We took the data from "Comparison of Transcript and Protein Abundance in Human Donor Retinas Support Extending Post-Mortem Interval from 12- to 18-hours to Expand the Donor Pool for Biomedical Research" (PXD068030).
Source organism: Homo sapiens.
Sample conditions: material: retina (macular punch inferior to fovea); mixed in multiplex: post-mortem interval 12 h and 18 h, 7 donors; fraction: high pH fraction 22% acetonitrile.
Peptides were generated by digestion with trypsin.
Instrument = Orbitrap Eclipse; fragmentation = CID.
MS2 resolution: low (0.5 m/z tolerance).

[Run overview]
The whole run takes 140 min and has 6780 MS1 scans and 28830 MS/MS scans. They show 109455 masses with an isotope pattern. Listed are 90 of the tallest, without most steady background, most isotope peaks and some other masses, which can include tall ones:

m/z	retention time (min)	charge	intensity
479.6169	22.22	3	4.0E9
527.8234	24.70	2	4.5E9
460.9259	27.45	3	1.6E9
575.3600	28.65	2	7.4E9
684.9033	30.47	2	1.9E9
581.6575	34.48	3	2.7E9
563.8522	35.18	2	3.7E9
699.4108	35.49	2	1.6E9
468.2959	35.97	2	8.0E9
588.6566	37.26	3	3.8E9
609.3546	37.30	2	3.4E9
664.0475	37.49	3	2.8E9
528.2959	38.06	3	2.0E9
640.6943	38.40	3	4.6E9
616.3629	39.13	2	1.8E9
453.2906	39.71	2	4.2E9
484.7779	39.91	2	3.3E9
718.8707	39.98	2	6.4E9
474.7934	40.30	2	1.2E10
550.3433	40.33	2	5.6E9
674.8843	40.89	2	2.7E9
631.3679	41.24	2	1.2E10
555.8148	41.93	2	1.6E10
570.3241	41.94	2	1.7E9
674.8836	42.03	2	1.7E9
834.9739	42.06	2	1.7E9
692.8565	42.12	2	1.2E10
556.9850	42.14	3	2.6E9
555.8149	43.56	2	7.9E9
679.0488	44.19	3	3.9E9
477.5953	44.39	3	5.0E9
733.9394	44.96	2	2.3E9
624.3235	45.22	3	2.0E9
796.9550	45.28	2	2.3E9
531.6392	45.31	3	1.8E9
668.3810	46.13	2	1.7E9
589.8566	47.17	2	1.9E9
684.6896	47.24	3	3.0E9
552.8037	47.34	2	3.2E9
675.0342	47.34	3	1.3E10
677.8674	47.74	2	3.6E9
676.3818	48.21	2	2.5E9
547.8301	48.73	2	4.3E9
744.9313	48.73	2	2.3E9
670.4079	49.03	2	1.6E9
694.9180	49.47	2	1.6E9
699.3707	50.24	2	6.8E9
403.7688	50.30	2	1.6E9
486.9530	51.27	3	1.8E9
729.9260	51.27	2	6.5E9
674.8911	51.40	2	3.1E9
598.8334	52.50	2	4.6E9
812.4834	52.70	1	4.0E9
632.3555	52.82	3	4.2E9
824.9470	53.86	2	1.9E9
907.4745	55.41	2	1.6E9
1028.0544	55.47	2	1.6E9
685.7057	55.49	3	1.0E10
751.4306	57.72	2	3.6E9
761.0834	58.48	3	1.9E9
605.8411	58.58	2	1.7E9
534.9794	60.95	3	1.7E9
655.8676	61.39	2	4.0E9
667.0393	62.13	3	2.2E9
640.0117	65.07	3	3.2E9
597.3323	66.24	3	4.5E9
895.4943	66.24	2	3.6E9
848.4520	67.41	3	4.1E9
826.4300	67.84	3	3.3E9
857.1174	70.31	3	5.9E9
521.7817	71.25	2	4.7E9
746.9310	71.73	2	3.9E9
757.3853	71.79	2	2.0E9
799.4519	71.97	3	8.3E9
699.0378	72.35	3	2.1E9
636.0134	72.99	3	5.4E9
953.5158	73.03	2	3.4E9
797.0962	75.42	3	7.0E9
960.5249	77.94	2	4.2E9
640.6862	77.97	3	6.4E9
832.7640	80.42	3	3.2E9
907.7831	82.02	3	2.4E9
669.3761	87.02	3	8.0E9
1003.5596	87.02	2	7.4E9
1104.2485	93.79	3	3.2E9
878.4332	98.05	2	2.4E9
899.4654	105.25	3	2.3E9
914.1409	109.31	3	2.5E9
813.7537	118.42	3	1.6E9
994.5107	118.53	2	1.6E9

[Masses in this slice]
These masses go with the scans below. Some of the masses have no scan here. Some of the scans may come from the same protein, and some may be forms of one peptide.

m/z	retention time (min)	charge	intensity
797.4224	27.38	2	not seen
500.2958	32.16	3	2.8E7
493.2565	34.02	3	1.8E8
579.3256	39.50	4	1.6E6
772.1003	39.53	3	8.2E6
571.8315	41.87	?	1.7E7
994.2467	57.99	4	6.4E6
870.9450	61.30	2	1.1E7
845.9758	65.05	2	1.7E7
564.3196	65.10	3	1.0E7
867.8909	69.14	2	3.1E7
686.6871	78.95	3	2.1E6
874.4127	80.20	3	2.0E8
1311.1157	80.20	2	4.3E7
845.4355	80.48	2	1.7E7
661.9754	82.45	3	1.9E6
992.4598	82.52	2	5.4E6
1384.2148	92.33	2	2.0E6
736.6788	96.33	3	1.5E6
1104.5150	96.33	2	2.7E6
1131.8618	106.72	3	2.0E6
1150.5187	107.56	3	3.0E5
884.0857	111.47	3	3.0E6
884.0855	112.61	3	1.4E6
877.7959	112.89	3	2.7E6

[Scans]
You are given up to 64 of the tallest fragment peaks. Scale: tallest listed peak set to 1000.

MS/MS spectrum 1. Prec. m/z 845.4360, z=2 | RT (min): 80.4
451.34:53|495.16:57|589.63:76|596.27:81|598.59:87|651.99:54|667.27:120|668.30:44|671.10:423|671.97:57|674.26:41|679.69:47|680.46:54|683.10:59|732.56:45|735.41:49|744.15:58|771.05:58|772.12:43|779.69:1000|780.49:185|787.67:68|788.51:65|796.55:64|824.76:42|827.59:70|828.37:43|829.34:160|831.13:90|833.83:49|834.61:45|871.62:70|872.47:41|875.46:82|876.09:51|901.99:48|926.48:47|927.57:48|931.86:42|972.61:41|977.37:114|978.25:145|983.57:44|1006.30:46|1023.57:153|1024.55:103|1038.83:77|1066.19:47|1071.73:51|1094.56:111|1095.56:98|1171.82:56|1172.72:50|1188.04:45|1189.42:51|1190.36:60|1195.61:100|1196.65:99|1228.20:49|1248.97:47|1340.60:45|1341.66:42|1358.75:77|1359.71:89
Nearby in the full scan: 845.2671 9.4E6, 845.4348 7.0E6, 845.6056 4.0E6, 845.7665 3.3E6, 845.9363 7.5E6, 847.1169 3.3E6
Matched peaks: {"y4": 495.16, "y5": 596.27, "y6": 667.27, "y8": 927.57, "b6": 1023.57, "b7": 1094.56, "b8": 1195.61, "b9": 1358.75, "a4": 735.41, "y6 iso1": 668.30, "b6 iso1": 1024.55}
Top hit: [TMTpro]-ITEDFIATYQAN (confidence 0.99)
Protein: 17S U2 SnRNP complex component HTATSF1 (HTATSF1, O43719)

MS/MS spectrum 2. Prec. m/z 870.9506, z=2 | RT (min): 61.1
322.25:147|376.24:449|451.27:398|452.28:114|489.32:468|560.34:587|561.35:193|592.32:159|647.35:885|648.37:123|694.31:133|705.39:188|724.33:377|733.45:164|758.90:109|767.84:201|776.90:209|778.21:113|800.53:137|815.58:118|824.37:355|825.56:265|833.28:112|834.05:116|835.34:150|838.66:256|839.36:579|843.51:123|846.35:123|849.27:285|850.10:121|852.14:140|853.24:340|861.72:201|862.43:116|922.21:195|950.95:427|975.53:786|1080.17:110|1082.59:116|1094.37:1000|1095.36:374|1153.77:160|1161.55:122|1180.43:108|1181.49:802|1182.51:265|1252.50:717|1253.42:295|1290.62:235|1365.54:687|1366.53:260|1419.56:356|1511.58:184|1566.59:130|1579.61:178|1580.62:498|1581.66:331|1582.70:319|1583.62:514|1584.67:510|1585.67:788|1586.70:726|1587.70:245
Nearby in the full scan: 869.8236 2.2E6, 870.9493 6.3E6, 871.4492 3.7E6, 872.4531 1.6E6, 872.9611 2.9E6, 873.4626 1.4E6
Matched peaks: {"y2": 322.25, "y3": 451.27, "y6": 853.24, "y9": 1094.37, "y10": 1181.49, "y11": 1252.50, "y12": 1365.54, "b1": 376.24, "b2": 489.32, "b3": 560.34, "b4": 647.35, "b9": 1161.55, "b10": 1290.62, "b11": 1419.56, "b12": 1566.59, "y6-H2O": 835.34, "prec-H2O 2+": 861.72, "y3 iso1": 452.28, "b3 iso1": 561.35, "b4 iso1": 648.37, "y9 iso1": 1095.36, "y10 iso1": 1182.51, "y11 iso1": 1253.42, "y12 iso1": 1366.53}
Top hit: [TMTpro]-ALASPGSC[Carbamidomethyl]LEEFR (confidence 0.99)
Protein: Collagen alpha-1(IV) chain (COL4A1, P02462) (or a close relative)

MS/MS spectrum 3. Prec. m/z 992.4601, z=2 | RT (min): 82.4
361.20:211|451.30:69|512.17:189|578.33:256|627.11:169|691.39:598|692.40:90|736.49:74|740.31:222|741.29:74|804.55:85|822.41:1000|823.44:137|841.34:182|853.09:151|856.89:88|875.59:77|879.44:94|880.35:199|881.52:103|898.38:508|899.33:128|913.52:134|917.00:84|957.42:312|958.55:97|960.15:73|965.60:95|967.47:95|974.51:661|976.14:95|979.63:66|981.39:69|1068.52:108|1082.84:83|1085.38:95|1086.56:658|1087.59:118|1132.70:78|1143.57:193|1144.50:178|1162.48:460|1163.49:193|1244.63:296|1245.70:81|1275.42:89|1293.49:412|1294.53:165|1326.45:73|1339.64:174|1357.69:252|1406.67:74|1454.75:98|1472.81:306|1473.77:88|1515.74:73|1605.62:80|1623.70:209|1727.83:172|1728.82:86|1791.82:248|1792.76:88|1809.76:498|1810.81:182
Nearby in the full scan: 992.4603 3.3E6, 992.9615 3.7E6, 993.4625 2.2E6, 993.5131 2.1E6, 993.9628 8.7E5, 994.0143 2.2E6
Matched peaks: {"y2": 361.20, "y3": 512.17, "y4": 627.11, "y5": 740.31, "y6": 841.34, "y7": 898.38, "y9": 1162.48, "y10": 1293.49, "y11": 1406.67, "b3": 578.33, "b4": 691.39, "b5": 822.41, "b7": 1086.56, "b8": 1143.57, "b9": 1244.63, "b10": 1357.69, "b11": 1472.81, "b12": 1623.70, "b13": 1809.76, "y7-H2O": 880.35, "y8-H2O": 981.39, "y10-H2O": 1275.42, "b5-H2O": 804.55, "b6-H2O": 967.47, "b7-H2O": 1068.52, "b10-H2O": 1339.64, "b11-H2O": 1454.75, "b13-H2O": 1791.82, "a6": 957.42, "b4 iso1": 692.40, "y5 iso1": 741.29, "b5 iso1": 823.44, "y7-H2O iso1": 881.52, "y7 iso1": 899.33, "b7 iso1": 1087.59, "y9 iso1": 1163.49, "b9 iso1": 1245.70, "y10 iso1": 1294.53, "b11 iso1": 1473.77, "b13-H2O iso1": 1792.76, "b13 iso1": 1810.81}
Top hit: [TMTpro]-GTDIMYTGTLDC[Trioxidation]WR (confidence 0.90)
Protein: ADP/ATP translocase 2 (SLC25A5, P05141)

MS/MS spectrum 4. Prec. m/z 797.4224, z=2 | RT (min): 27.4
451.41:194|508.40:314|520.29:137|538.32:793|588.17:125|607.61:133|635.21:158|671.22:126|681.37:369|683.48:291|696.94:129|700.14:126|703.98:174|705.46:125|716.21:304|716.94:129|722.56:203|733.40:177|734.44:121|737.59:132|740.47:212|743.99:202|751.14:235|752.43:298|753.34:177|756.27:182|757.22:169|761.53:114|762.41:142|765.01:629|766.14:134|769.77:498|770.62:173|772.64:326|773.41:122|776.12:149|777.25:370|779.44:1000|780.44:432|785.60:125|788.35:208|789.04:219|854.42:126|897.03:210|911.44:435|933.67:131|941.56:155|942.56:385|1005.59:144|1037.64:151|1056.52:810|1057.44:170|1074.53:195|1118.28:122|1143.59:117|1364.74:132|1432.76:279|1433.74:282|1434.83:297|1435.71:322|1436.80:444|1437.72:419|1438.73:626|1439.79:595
Matched peaks: {"y1": 451.41, "y2": 538.32, "y6": 911.44, "y7": 1074.53, "b3": 520.29, "b4": 683.48, "b7": 941.56, "b8": 1056.52, "b9": 1143.59, "y4 or b5": 740.47, "y5 or b6": 854.42, "prec-H2O 2+": 788.35, "b8 iso1": 1057.44}
Top hit: [TMTpro]-GSAYGNSDSK[TMTpro] (confidence 0.99)
Protein: 1-acyl-sn-glycerol-3-phosphate acyltransferase delta (AGPAT4, Q9NRZ5)

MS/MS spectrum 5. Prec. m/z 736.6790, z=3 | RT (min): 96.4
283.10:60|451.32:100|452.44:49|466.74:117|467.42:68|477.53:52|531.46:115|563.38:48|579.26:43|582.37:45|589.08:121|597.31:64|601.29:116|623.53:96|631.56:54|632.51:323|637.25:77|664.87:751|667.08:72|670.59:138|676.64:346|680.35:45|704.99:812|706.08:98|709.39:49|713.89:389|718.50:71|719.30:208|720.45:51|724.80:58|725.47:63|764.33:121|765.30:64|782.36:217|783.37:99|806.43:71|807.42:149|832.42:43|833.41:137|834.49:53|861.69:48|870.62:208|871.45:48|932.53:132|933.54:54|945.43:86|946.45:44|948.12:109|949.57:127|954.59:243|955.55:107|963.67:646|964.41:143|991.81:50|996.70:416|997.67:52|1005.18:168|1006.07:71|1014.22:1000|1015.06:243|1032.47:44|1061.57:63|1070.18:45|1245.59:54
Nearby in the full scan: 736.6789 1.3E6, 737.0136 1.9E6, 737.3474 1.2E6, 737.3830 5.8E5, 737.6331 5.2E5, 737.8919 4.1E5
Matched peaks: {"y2": 283.10, "y4": 597.31, "y5": 725.47, "y6": 782.36, "y7": 945.43, "y8": 1032.47, "b3": 718.50, "b4": 833.41, "b5": 932.53, "b5 2+": 466.74, "b6": 1061.57, "b6 2+": 531.46, "b7 2+": 589.08, "b8 2+": 632.51, "b9 2+": 713.89, "b11 2+": 806.43, "b12 2+": 870.62, "b13 2+": 963.67, "b14 2+": 1014.22, "y3-H2O": 451.32, "y4-H2O": 579.26, "y6-H2O": 764.33, "b8-H2O": 1245.59, "b8-H2O 2+": 623.53, "b9-H2O 2+": 704.99, "b13-H2O 2+": 954.59, "b14-H2O 2+": 1005.18, "y6 iso1": 783.37, "b4 iso1": 834.49, "b5 iso1": 933.54, "y7 iso1": 946.45}
Top hit: [TMTpro]-WINDVEDSYGQQWTY (confidence 0.99)
Protein: Sodium/potassium-transporting ATPase subunit alpha-1 (ATP1A1, P05023)

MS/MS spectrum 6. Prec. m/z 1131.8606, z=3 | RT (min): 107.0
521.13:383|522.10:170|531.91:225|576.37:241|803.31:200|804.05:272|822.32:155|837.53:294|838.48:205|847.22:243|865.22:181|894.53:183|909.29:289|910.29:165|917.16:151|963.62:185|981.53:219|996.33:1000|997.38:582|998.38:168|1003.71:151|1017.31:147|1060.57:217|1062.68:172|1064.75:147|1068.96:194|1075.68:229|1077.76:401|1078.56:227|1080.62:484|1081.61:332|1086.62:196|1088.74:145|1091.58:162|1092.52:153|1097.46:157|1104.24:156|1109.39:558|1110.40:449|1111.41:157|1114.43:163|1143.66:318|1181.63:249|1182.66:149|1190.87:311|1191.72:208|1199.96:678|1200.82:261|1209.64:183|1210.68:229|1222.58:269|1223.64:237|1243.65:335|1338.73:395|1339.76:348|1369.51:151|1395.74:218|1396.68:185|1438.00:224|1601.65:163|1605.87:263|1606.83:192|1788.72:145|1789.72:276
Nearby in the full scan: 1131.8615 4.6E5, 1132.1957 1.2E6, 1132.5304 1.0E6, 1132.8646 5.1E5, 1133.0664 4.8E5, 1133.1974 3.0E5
Matched peaks: {"y7": 822.32, "y8": 909.29, "y9": 996.33, "y10": 1109.39, "y11": 1222.58, "y12": 1369.51, "y17": 1788.72, "b3": 576.37, "b6": 837.53, "b7": 894.53, "b8": 981.53, "b9": 1080.62, "b10": 1209.64, "b11": 1338.73, "b12": 1395.74, "b14": 1605.87, "b15 2+": 847.22, "b20 2+": 1086.62, "b22 2+": 1199.96, "b8-H2O": 963.62, "b9-H2O": 1062.68, "b17-H2O 2+": 917.16, "b20-H2O 2+": 1077.76, "b22-H2O 2+": 1190.87, "a10": 1181.63, "b6 iso1": 838.48, "y8 iso1": 910.29, "y9 iso1": 997.38, "b9 iso1": 1081.61, "y10 iso1": 1110.40, "y11 iso1": 1223.64, "b11 iso1": 1339.76, "b12 iso1": 1396.68, "b14 iso1": 1606.83}
Top hit: [TMTpro]-GTLGGFGSVEEGPLSTGSSFILSSDDDDDDI (confidence 0.99)
Protein: 17S U2 SnRNP complex component HTATSF1 (HTATSF1, O43719)

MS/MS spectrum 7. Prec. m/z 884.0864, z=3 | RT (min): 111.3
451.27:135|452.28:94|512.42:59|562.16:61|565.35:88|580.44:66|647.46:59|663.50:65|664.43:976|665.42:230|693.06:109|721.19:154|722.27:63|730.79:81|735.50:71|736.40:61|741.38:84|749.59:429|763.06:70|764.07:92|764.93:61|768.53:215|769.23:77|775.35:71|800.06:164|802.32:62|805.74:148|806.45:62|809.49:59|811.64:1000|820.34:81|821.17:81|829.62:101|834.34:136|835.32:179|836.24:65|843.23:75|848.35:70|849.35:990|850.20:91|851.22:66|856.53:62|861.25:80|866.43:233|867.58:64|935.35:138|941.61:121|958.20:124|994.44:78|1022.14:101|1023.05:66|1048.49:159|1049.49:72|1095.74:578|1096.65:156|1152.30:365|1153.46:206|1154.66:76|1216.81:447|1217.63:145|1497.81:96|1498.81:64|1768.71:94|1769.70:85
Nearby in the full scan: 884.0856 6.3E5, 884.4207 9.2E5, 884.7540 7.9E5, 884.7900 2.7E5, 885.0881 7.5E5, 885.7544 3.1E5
Matched peaks: {"b2": 565.35, "b3": 664.43, "b9 2+": 693.06, "b10": 1497.81, "b10 2+": 749.59, "b11 2+": 829.62, "b13 2+": 958.20, "b14 2+": 1022.14, "b15 2+": 1095.74, "b16 2+": 1152.30, "b17 2+": 1216.81, "b11-H2O 2+": 820.34, "b3 iso1": 665.42, "b10 iso1": 1498.81}
Top hit: [TMTpro]-FLVPDM[Oxidation]MDDIC[Carbamidomethyl]QEQFLELS (confidence 0.65) or [TMTpro]-FLVPDMM[Oxidation]DDIC[Carbamidomethyl]QEQFLELS (confidence 0.10) or [TMTpro]-FLVP[Oxidation]DMMDDIC[Carbamidomethyl]QEQFLELS (confidence 0.10)
Protein: KH domain-containing, RNA-binding, signal transduction-associated protein 1 (KHDRBS1, Q07666)

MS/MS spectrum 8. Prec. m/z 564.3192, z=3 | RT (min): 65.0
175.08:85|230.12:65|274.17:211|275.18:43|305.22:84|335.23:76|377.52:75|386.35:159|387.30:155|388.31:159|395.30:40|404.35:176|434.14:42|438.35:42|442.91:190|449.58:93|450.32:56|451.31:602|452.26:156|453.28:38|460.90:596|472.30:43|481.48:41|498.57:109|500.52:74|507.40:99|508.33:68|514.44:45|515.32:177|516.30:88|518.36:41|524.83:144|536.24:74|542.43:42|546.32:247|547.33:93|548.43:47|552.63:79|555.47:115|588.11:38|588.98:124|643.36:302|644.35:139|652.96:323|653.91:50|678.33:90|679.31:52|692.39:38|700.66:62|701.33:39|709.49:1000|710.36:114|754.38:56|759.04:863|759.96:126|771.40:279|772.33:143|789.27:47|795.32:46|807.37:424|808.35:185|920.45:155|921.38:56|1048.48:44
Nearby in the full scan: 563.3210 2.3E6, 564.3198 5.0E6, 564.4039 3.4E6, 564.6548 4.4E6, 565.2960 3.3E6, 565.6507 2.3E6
Matched peaks: {"y1": 175.08, "y2": 274.17, "y4": 515.32, "y5": 643.36, "y6": 771.40, "y6 2+": 386.35, "y7 2+": 442.91, "y8 2+": 507.40, "b3": 678.33, "b4": 807.37, "b4 2+": 404.35, "b5": 920.45, "b5 2+": 460.90, "b6": 1048.48, "b6 2+": 524.83, "b7 2+": 588.98, "b8 2+": 652.96, "b9 2+": 709.49, "b10 2+": 759.04, "y6-NH3": 754.38, "y5 iso1": 644.35, "b3 iso1": 679.31, "y6 iso1": 772.33, "b4 iso1": 808.35, "b5 iso1": 921.38}
Top hit: [TMTpro]-FPEEIQQQIVR (confidence 0.99)
Protein: AP-3 complex subunit sigma-2 (AP3S2, P59780)

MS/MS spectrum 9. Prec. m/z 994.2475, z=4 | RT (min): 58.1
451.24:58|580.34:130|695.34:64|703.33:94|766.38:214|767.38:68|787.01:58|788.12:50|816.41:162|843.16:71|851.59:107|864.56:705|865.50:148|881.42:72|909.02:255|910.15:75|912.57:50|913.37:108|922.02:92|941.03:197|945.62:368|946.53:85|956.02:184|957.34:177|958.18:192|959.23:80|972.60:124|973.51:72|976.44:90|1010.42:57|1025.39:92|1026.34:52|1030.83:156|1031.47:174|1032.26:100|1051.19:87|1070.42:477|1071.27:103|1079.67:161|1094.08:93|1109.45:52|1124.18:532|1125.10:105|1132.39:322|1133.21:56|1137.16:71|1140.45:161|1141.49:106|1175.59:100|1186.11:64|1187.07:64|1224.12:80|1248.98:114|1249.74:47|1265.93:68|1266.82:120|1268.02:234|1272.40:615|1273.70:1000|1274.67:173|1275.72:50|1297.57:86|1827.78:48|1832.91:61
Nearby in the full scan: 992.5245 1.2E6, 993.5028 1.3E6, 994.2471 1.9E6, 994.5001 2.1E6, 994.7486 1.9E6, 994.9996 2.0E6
Matched peaks: {"y1": 451.24, "y2": 580.34, "y3": 695.34, "y4": 766.38, "y5": 881.42, "y6": 1010.42, "y7": 1109.45, "y10 2+": 864.56, "y11 2+": 922.02, "y12 2+": 957.34, "y14 2+": 1079.67, "y17 3+": 945.62, "y20 3+": 1051.19, "b6": 1025.39, "b7": 1140.45, "b8 2+": 787.01, "b9 2+": 851.59, "b10 2+": 909.02, "b12 2+": 1031.47, "b14 2+": 1124.18, "b17 3+": 956.02, "b20 3+": 1070.42, "b22 3+": 1132.39, "b23 3+": 1175.59, "y4 iso1": 767.38, "b6 iso1": 1026.34, "b7 iso1": 1141.49}
Top hit: [TMTpro]-LFEESDDK[TMTpro]EDEDADGK[TMTpro]EVEDADEK[TMTpro] (confidence 0.99)
Protein: 17S U2 SnRNP complex component HTATSF1 (HTATSF1, O43719)

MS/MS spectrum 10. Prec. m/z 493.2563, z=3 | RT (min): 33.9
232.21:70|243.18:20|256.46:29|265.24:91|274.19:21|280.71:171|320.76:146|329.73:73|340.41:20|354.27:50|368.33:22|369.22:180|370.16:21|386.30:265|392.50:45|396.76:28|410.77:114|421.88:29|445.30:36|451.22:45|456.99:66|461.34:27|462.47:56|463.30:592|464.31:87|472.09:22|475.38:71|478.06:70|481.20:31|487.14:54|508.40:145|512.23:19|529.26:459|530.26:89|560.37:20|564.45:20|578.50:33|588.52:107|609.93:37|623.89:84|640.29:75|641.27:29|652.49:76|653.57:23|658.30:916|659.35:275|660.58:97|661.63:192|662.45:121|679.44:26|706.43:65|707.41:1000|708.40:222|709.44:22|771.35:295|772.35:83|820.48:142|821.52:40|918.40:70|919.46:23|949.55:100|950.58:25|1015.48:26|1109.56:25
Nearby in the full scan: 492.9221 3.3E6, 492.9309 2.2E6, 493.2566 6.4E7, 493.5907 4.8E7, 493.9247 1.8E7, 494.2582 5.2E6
Matched peaks: {"y2": 232.21, "y3": 369.22, "y4": 529.26, "y4 2+": 265.24, "y5": 658.30, "y5 2+": 329.73, "y6": 771.35, "y6 2+": 386.30, "y7": 918.40, "y8": 1015.48, "y8 2+": 508.40, "b2": 463.30, "b3": 560.37, "b3 2+": 280.71, "b4": 707.41, "b5": 820.48, "b5 2+": 410.77, "b6": 949.55, "b6 2+": 475.38, "b7": 1109.56, "b8 2+": 623.89, "b9 2+": 652.49, "y4-NH3": 512.23, "y5-H2O": 640.29, "y5-H2O 2+": 320.76, "b2-H2O": 445.30, "a4": 679.44, "y3 iso1": 370.16, "b2 iso1": 464.31, "y4 iso1": 530.26, "y5 iso1": 659.35, "b4 iso1": 708.40, "y6 iso1": 772.35, "b5 iso1": 821.52, "y7 iso1": 919.46, "b6 iso1": 950.58}
Top hit: [TMTpro]-SAPFIEC[Carbamidomethyl]HGR (confidence 0.70) or [TMTpro]-ASPFLEC[Carbamidomethyl]HGR (confidence 0.25)
Protein: Collagen alpha-1(IV) chain (COL4A1, P02462) (or a close relative), if the peptide is right

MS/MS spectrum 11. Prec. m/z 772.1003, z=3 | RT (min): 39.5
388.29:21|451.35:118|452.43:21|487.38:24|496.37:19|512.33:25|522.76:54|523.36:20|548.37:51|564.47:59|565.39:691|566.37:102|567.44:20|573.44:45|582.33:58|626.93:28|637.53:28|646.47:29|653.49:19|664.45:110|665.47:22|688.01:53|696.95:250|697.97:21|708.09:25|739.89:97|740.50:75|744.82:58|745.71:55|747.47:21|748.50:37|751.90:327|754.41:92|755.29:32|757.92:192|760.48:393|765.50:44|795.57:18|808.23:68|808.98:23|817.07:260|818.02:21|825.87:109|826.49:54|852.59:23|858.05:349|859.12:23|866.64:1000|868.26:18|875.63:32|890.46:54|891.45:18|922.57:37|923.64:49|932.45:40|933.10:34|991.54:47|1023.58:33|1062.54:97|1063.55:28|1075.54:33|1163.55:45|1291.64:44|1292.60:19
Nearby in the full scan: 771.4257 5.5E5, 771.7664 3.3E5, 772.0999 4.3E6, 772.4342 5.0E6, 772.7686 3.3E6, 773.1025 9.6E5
Matched peaks: {"y1": 451.35, "y2": 565.39, "y3": 664.45, "y4": 765.50, "y5": 922.57, "y6": 1023.58, "y6 2+": 512.33, "y8 2+": 626.93, "b5": 890.46, "b6": 991.54, "b7": 1062.54, "b8": 1163.55, "b8 2+": 582.33, "b9": 1291.64, "b10 2+": 696.95, "b12 2+": 825.87, "b13 2+": 875.63, "y2-NH3": 548.37, "y4-H2O": 747.47, "y4-NH3": 748.50, "b12-H2O 2+": 817.07, "b13-H2O 2+": 866.64, "y11-H2O 2+ or b4-NH3": 760.48, "y1 iso1": 452.43, "y2 iso1": 566.37, "y3 iso1": 665.47, "b5 iso1": 891.45, "b7 iso1": 1063.55, "b9 iso1": 1292.60}
Top hit: [TMTpro]-EQSQLTATQTR[Deamidated]TVNK[TMTpro] (confidence 0.90)
Protein: Pre-mRNA-processing-splicing factor 8 (PRPF8, Q6P2Q9)

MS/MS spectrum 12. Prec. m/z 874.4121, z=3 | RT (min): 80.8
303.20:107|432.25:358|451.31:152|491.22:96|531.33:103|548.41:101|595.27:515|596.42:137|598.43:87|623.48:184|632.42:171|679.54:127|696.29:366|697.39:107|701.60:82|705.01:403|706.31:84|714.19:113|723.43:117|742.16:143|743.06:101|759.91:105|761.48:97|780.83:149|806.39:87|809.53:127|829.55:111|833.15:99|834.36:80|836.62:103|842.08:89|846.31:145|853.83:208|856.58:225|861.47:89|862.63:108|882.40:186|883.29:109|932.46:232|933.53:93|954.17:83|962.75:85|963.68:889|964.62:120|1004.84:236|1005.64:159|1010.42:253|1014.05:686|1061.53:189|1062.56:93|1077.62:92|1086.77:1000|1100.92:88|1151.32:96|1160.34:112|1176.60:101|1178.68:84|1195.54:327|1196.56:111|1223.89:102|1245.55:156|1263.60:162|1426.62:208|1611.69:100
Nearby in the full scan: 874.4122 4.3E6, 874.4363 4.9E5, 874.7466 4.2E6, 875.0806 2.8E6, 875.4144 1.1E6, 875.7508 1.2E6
Compared with scan 5, the neutral mass is about 413.20 Da heavier. Shared peaks include that scan's b5, b6, b11 2+, b13 2+ and b14 2+. Shifted by that mass: scan 5's y2 to 696.29 (y5 here), y4 to 1010.42 (y7 here), y6 to 1195.54 (y9 here).
Matched peaks: {"y2": 303.20, "y3": 432.25, "y4": 595.27, "y5": 696.29, "y6": 882.40, "y7": 1010.42, "y9": 1195.54, "y9 2+": 598.43, "y11 2+": 723.43, "y12 2+": 780.83, "b1": 491.22, "b5": 932.46, "b6": 1061.53, "b7": 1176.60, "b8": 1263.60, "b9": 1426.62, "b11": 1611.69, "b11 2+": 806.39, "b13 2+": 963.68, "b14 2+": 1014.05, "b16 2+": 1160.34, "b8-H2O": 1245.55, "b9-H2O 2+": 705.01, "b12-H2O 2+": 861.47, "b15-H2O 2+": 1086.77, "y4 iso1": 596.42, "y5 iso1": 697.39, "y6 iso1": 883.29, "b5 iso1": 933.53, "b6 iso1": 1062.56, "y9 iso1": 1196.56}
Top hit: [TMTpro]-WINDVEDSYGQQWTYEQR (confidence 0.99)
Protein: Sodium/potassium-transporting ATPase subunit alpha-1 (ATP1A1, P05023)

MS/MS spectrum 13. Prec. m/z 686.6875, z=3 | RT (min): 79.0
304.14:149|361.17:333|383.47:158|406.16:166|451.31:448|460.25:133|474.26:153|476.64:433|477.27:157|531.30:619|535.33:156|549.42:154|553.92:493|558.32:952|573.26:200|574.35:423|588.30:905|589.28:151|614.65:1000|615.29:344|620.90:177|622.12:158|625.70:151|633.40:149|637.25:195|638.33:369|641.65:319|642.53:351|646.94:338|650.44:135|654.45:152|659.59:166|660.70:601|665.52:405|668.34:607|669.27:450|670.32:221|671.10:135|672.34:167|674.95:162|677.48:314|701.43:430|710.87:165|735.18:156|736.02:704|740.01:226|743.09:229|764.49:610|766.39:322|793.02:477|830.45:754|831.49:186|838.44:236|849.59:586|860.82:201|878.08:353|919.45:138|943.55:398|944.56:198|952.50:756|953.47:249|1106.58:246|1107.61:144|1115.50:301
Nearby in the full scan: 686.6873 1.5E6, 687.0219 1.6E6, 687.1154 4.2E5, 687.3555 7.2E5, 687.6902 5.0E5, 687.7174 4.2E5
Matched peaks: {"y2": 304.14, "y3": 361.17, "y4": 474.26, "y5": 531.30, "y6": 588.30, "y7": 701.43, "y8": 830.45, "y9": 943.55, "y10": 1106.58, "y10 2+": 553.92, "y12 2+": 646.94, "y13 2+": 710.87, "b3": 638.33, "b4": 766.39, "b6": 952.50, "b7": 1115.50, "b8 2+": 614.65, "b10 2+": 736.02, "b11 2+": 764.49, "b12 2+": 793.02, "b13 2+": 849.59, "b14 2+": 878.08, "y8 iso1": 831.49, "y9 iso1": 944.56, "b6 iso1": 953.47, "y10 iso1": 1107.61}
Top hit: [TMTpro]-DAFQN[Deamidated]AYLELGGLGER (confidence 0.95)
Protein: Sodium/potassium-transporting ATPase subunit alpha-1 (ATP1A1, P05023)

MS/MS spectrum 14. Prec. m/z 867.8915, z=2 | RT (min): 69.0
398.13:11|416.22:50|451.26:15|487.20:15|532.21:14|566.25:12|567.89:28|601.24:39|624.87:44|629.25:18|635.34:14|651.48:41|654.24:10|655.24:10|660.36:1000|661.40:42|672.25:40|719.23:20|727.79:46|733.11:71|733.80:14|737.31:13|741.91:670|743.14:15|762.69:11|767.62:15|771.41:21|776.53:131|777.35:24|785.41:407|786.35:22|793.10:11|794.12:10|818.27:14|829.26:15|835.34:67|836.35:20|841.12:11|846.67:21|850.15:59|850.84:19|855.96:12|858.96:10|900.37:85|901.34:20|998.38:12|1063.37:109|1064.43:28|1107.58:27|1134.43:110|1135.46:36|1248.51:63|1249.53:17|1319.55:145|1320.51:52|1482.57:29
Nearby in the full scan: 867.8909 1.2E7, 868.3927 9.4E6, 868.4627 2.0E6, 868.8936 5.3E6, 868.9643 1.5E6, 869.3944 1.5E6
Matched peaks: {"y3": 416.22, "y4": 487.20, "y5": 601.24, "y6": 672.25, "y7": 835.34, "b5": 900.37, "b6": 1063.37, "b7": 1134.43, "b8": 1248.51, "b9": 1319.55, "b10": 1482.57, "b4-H2O": 719.23, "y7 iso1": 836.35, "b5 iso1": 901.34, "b6 iso1": 1064.43, "b7 iso1": 1135.46, "b8 iso1": 1249.53, "b9 iso1": 1320.51}
Top hit: [TMTpro]-GTC[Carbamidomethyl]NYYANAYSF (confidence 0.99)
Protein: Collagen alpha-1(IV) chain (COL4A1, P02462)

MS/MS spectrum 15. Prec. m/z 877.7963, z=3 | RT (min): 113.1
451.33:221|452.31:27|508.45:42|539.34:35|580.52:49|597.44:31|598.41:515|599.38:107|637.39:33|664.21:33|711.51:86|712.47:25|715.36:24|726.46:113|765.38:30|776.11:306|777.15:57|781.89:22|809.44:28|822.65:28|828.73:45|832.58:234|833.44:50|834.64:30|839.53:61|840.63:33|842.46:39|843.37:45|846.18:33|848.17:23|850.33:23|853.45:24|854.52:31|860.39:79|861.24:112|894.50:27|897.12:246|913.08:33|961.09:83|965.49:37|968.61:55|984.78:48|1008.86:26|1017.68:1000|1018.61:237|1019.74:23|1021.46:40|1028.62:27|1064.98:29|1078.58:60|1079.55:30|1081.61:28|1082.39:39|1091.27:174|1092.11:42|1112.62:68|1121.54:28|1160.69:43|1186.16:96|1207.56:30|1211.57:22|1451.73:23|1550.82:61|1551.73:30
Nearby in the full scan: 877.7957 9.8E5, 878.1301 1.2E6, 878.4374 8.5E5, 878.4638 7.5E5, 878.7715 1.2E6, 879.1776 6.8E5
Matched peaks: {"y1": 451.33, "y2": 598.41, "y3": 711.51, "y4": 839.53, "y5": 968.61, "y6": 1081.61, "b5": 894.50, "b6": 965.49, "b7": 1078.58, "b8": 1207.56, "b10": 1451.73, "b10 2+": 726.46, "b11": 1550.82, "b11 2+": 776.11, "b12 2+": 832.58, "b13 2+": 897.12, "b14 2+": 961.09, "b15 2+": 1017.68, "y12-NH3 2+": 861.24, "b16 2+ or y16-NH3 2+": 1091.27, "y1 iso1": 452.31, "y2 iso1": 599.38, "y3 iso1": 712.47, "y4 iso1": 840.63, "b7 iso1": 1079.55, "b11 iso1": 1551.73}
Top hit: [TMTpro]-EMDDVAIEDEVLEQLFK[TMTpro] (confidence 0.99)
Protein: Nibrin (NBN, O60934)

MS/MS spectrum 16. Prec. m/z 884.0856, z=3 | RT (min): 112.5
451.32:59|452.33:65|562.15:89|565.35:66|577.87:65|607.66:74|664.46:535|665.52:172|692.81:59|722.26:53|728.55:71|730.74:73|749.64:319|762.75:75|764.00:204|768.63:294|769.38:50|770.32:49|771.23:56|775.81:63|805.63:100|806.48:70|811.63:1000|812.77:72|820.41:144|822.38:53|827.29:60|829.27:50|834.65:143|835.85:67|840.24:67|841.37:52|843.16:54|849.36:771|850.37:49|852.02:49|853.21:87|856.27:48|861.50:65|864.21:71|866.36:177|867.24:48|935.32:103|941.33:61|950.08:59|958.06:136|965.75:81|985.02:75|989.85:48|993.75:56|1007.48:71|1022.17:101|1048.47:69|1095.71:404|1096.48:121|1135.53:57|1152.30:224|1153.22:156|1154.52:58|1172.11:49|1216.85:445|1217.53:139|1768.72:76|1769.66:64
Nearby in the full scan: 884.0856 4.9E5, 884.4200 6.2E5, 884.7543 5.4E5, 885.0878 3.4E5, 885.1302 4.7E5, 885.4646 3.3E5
Matched peaks: {"b1": 452.33, "b2": 565.35, "b3": 664.46, "b6": 1007.48, "b7": 1154.52, "b9 2+": 692.81, "b10 2+": 749.64, "b13 2+": 958.06, "b14 2+": 1022.17, "b15 2+": 1095.71, "b16 2+": 1152.30, "b17 2+": 1216.85, "y9-H2O": 1135.53, "b11-H2O 2+": 820.41, "b3 iso1": 665.52}
Top hit: [TMTpro]-FLVPDMM[Oxidation]DDIC[Carbamidomethyl]QEQFLELS (confidence 0.80) or [TMTpro]-FLVPDM[Oxidation]MDDIC[Carbamidomethyl]QEQFLELS (confidence 0.10)
Protein: KH domain-containing, RNA-binding, signal transduction-associated protein 1 (KHDRBS1, Q07666)

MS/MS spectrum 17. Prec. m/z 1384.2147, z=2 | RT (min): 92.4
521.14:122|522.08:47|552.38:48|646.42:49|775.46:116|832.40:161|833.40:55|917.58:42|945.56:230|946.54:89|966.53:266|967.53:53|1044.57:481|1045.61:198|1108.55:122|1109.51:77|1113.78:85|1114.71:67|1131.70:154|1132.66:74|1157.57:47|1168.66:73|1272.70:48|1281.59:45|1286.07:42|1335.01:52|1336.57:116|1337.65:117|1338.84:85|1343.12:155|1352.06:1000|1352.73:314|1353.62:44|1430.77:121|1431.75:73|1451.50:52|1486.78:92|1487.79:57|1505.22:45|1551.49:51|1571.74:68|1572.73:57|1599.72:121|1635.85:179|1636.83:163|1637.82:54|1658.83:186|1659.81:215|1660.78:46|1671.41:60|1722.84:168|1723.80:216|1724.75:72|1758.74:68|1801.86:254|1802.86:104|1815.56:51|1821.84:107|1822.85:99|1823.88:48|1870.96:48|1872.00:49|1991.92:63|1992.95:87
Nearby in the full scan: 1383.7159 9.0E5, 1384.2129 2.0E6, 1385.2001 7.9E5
Matched peaks: {"y10": 1108.55, "y12": 1336.57, "y15": 1635.85, "y16": 1722.84, "y17": 1821.84, "y19": 1991.92, "b3": 646.42, "b4": 775.46, "b5": 832.40, "b6": 945.56, "b7": 1044.57, "b8": 1131.70, "b11": 1430.77, "b13": 1658.83, "b15": 1870.96, "b8-H2O": 1113.78, "a6": 917.58, "b5 iso1": 833.40, "b6 iso1": 946.54, "b7 iso1": 1045.61, "y10 iso1": 1109.51, "b8-H2O iso1": 1114.71, "b8 iso1": 1132.66, "y12 iso1": 1337.65, "b11 iso1": 1431.75, "y15 iso1": 1636.83, "b13 iso1": 1659.81, "y16 iso1": 1723.80, "y17 iso1": 1822.85, "b15 iso1": 1872.00, "y19 iso1": 1992.95}
Top hit: [TMTpro]-LVEEGIVSPSDLDLVMSEGLGM[Oxidation]R picked at isotope +1 (confidence 0.55) or [TMTpro]-LVEEGIVSPSDLDLVM[Oxidation]SEGLGMR picked at isotope +1 (confidence 0.35)
Protein: Lambda-crystallin homolog (CRYL1, Q9Y2S2)

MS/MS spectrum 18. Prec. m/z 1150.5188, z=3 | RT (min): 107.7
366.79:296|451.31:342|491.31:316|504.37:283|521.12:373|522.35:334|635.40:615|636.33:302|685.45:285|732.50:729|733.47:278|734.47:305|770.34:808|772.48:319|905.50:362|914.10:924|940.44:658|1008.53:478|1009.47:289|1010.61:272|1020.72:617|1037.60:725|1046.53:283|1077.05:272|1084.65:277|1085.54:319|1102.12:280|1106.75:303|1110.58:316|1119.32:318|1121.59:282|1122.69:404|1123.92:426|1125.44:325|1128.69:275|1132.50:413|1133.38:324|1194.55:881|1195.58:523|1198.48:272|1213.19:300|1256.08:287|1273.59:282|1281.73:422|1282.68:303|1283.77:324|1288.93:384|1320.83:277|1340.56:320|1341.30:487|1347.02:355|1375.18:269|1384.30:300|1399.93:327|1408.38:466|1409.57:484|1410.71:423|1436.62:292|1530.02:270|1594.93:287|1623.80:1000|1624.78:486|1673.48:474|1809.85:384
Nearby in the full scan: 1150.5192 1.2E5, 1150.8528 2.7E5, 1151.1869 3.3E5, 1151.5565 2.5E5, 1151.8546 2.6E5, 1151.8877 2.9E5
Matched peaks: {"y4": 504.37, "y5": 635.40, "y6": 734.47, "y8": 1008.53, "y10": 1194.55, "y15 2+": 914.10, "y20 2+": 1198.48, "y23 2+": 1340.56, "b1": 491.31, "b3": 770.34, "b5": 940.44, "b8": 1281.73, "b9": 1409.57, "b11": 1623.80, "b12": 1809.85, "b14 2+": 1020.72, "b16 2+": 1128.69, "b21 2+": 1408.38, "b23 2+": 1530.02, "b24 2+": 1594.93, "y5 iso1": 636.33, "y8 iso1": 1009.47, "y10 iso1": 1195.58, "b8 iso1": 1282.68, "b11 iso1": 1624.78}
Top hit: [TMTpro]-WC[Trioxidation]QGINNLQDVWETSEGEC[Carbamidomethyl]NVMLESR (confidence 0.85)
Protein: Pre-mRNA-processing-splicing factor 8 (PRPF8, Q6P2Q9)

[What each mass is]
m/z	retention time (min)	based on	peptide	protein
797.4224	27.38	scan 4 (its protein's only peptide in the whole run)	[TMTpro]-GSAYGNSDSK[TMTpro]	AGPAT4 (rests on one peptide)
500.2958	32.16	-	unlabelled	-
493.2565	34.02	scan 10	[TMTpro]-SAPFIEC[Carbamidomethyl]HGR (uncertain)	COL4A1 (or a close relative), if the peptide is right
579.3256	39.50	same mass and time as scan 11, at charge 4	[TMTpro]-EQSQLTATQTR[Deamidated]TVNK[TMTpro]	PRPF8
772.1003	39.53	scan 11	[TMTpro]-EQSQLTATQTR[Deamidated]TVNK[TMTpro]	PRPF8
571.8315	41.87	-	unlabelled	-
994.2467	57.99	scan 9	[TMTpro]-LFEESDDK[TMTpro]EDEDADGK[TMTpro]EVEDADEK[TMTpro]	HTATSF1
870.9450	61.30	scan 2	[TMTpro]-ALASPGSC[Carbamidomethyl]LEEFR	COL4A1 (or a close relative)
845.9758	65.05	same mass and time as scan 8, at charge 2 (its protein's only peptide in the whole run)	[TMTpro]-FPEEIQQQIVR	AP3S2 (rests on one peptide)
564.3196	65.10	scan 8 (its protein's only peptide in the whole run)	[TMTpro]-FPEEIQQQIVR	AP3S2 (rests on one peptide)
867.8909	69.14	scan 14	[TMTpro]-GTC[Carbamidomethyl]NYYANAYSF	COL4A1
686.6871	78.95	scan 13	[TMTpro]-DAFQN[Deamidated]AYLELGGLGER	ATP1A1
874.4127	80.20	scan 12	[TMTpro]-WINDVEDSYGQQWTYEQR	ATP1A1
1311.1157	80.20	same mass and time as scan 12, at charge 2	[TMTpro]-WINDVEDSYGQQWTYEQR	ATP1A1
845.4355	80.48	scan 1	[TMTpro]-ITEDFIATYQAN	HTATSF1
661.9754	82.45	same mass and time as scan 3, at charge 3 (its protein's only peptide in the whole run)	[TMTpro]-GTDIMYTGTLDC[Trioxidation]WR	SLC25A5 (rests on one peptide)
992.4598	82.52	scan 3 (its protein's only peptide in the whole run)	[TMTpro]-GTDIMYTGTLDC[Trioxidation]WR	SLC25A5 (rests on one peptide)
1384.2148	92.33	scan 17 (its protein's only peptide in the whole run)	[TMTpro]-LVEEGIVSPSDLDLVMSEGLGM[Oxidation]R picked at isotope +1 (site uncertain)	CRYL1 (rests on one peptide)
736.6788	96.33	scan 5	[TMTpro]-WINDVEDSYGQQWTY	ATP1A1
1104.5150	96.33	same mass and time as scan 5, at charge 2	[TMTpro]-WINDVEDSYGQQWTY	ATP1A1
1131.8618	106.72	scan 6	[TMTpro]-GTLGGFGSVEEGPLSTGSSFILSSDDDDDDI	HTATSF1
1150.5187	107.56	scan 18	[TMTpro]-WC[Trioxidation]QGINNLQDVWETSEGEC[Carbamidomethyl]NVMLESR	PRPF8
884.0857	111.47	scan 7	[TMTpro]-FLVPDM[Oxidation]MDDIC[Carbamidomethyl]QEQFLELS (site uncertain)	KHDRBS1
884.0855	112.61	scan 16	[TMTpro]-FLVPDMM[Oxidation]DDIC[Carbamidomethyl]QEQFLELS (site uncertain)	KHDRBS1
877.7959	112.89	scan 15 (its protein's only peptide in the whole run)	[TMTpro]-EMDDVAIEDEVLEQLFK[TMTpro]	NBN (rests on one peptide)

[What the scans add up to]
- Scans 1, 6 and 9: 3 peptides of 17S U2 SnRNP complex component HTATSF1 (HTATSF1, O43719). These scans cover residues 63-74, 672-695 and 725-755 of its 755 residues.
- Scans 2 and 14: 2 peptides of Collagen alpha-1(IV) chain (COL4A1, P02462). These scans cover residues 1597-1609 and 1620-1631 of its 1669 residues. 1 of the peptides could also come from a close relative. Scan 10 may belong here too.
- Scans 5, 12 and 13: 3 peptides of Sodium/potassium-transporting ATPase subunit alpha-1 (ATP1A1, P05023). These scans cover residues 536-551 and 894-911 of its 1023 residues.
- Scans 11 and 18: 2 peptides of Pre-mRNA-processing-splicing factor 8 (PRPF8, Q6P2Q9). These scans cover residues 955-980 and 2035-2049 of its 2335 residues.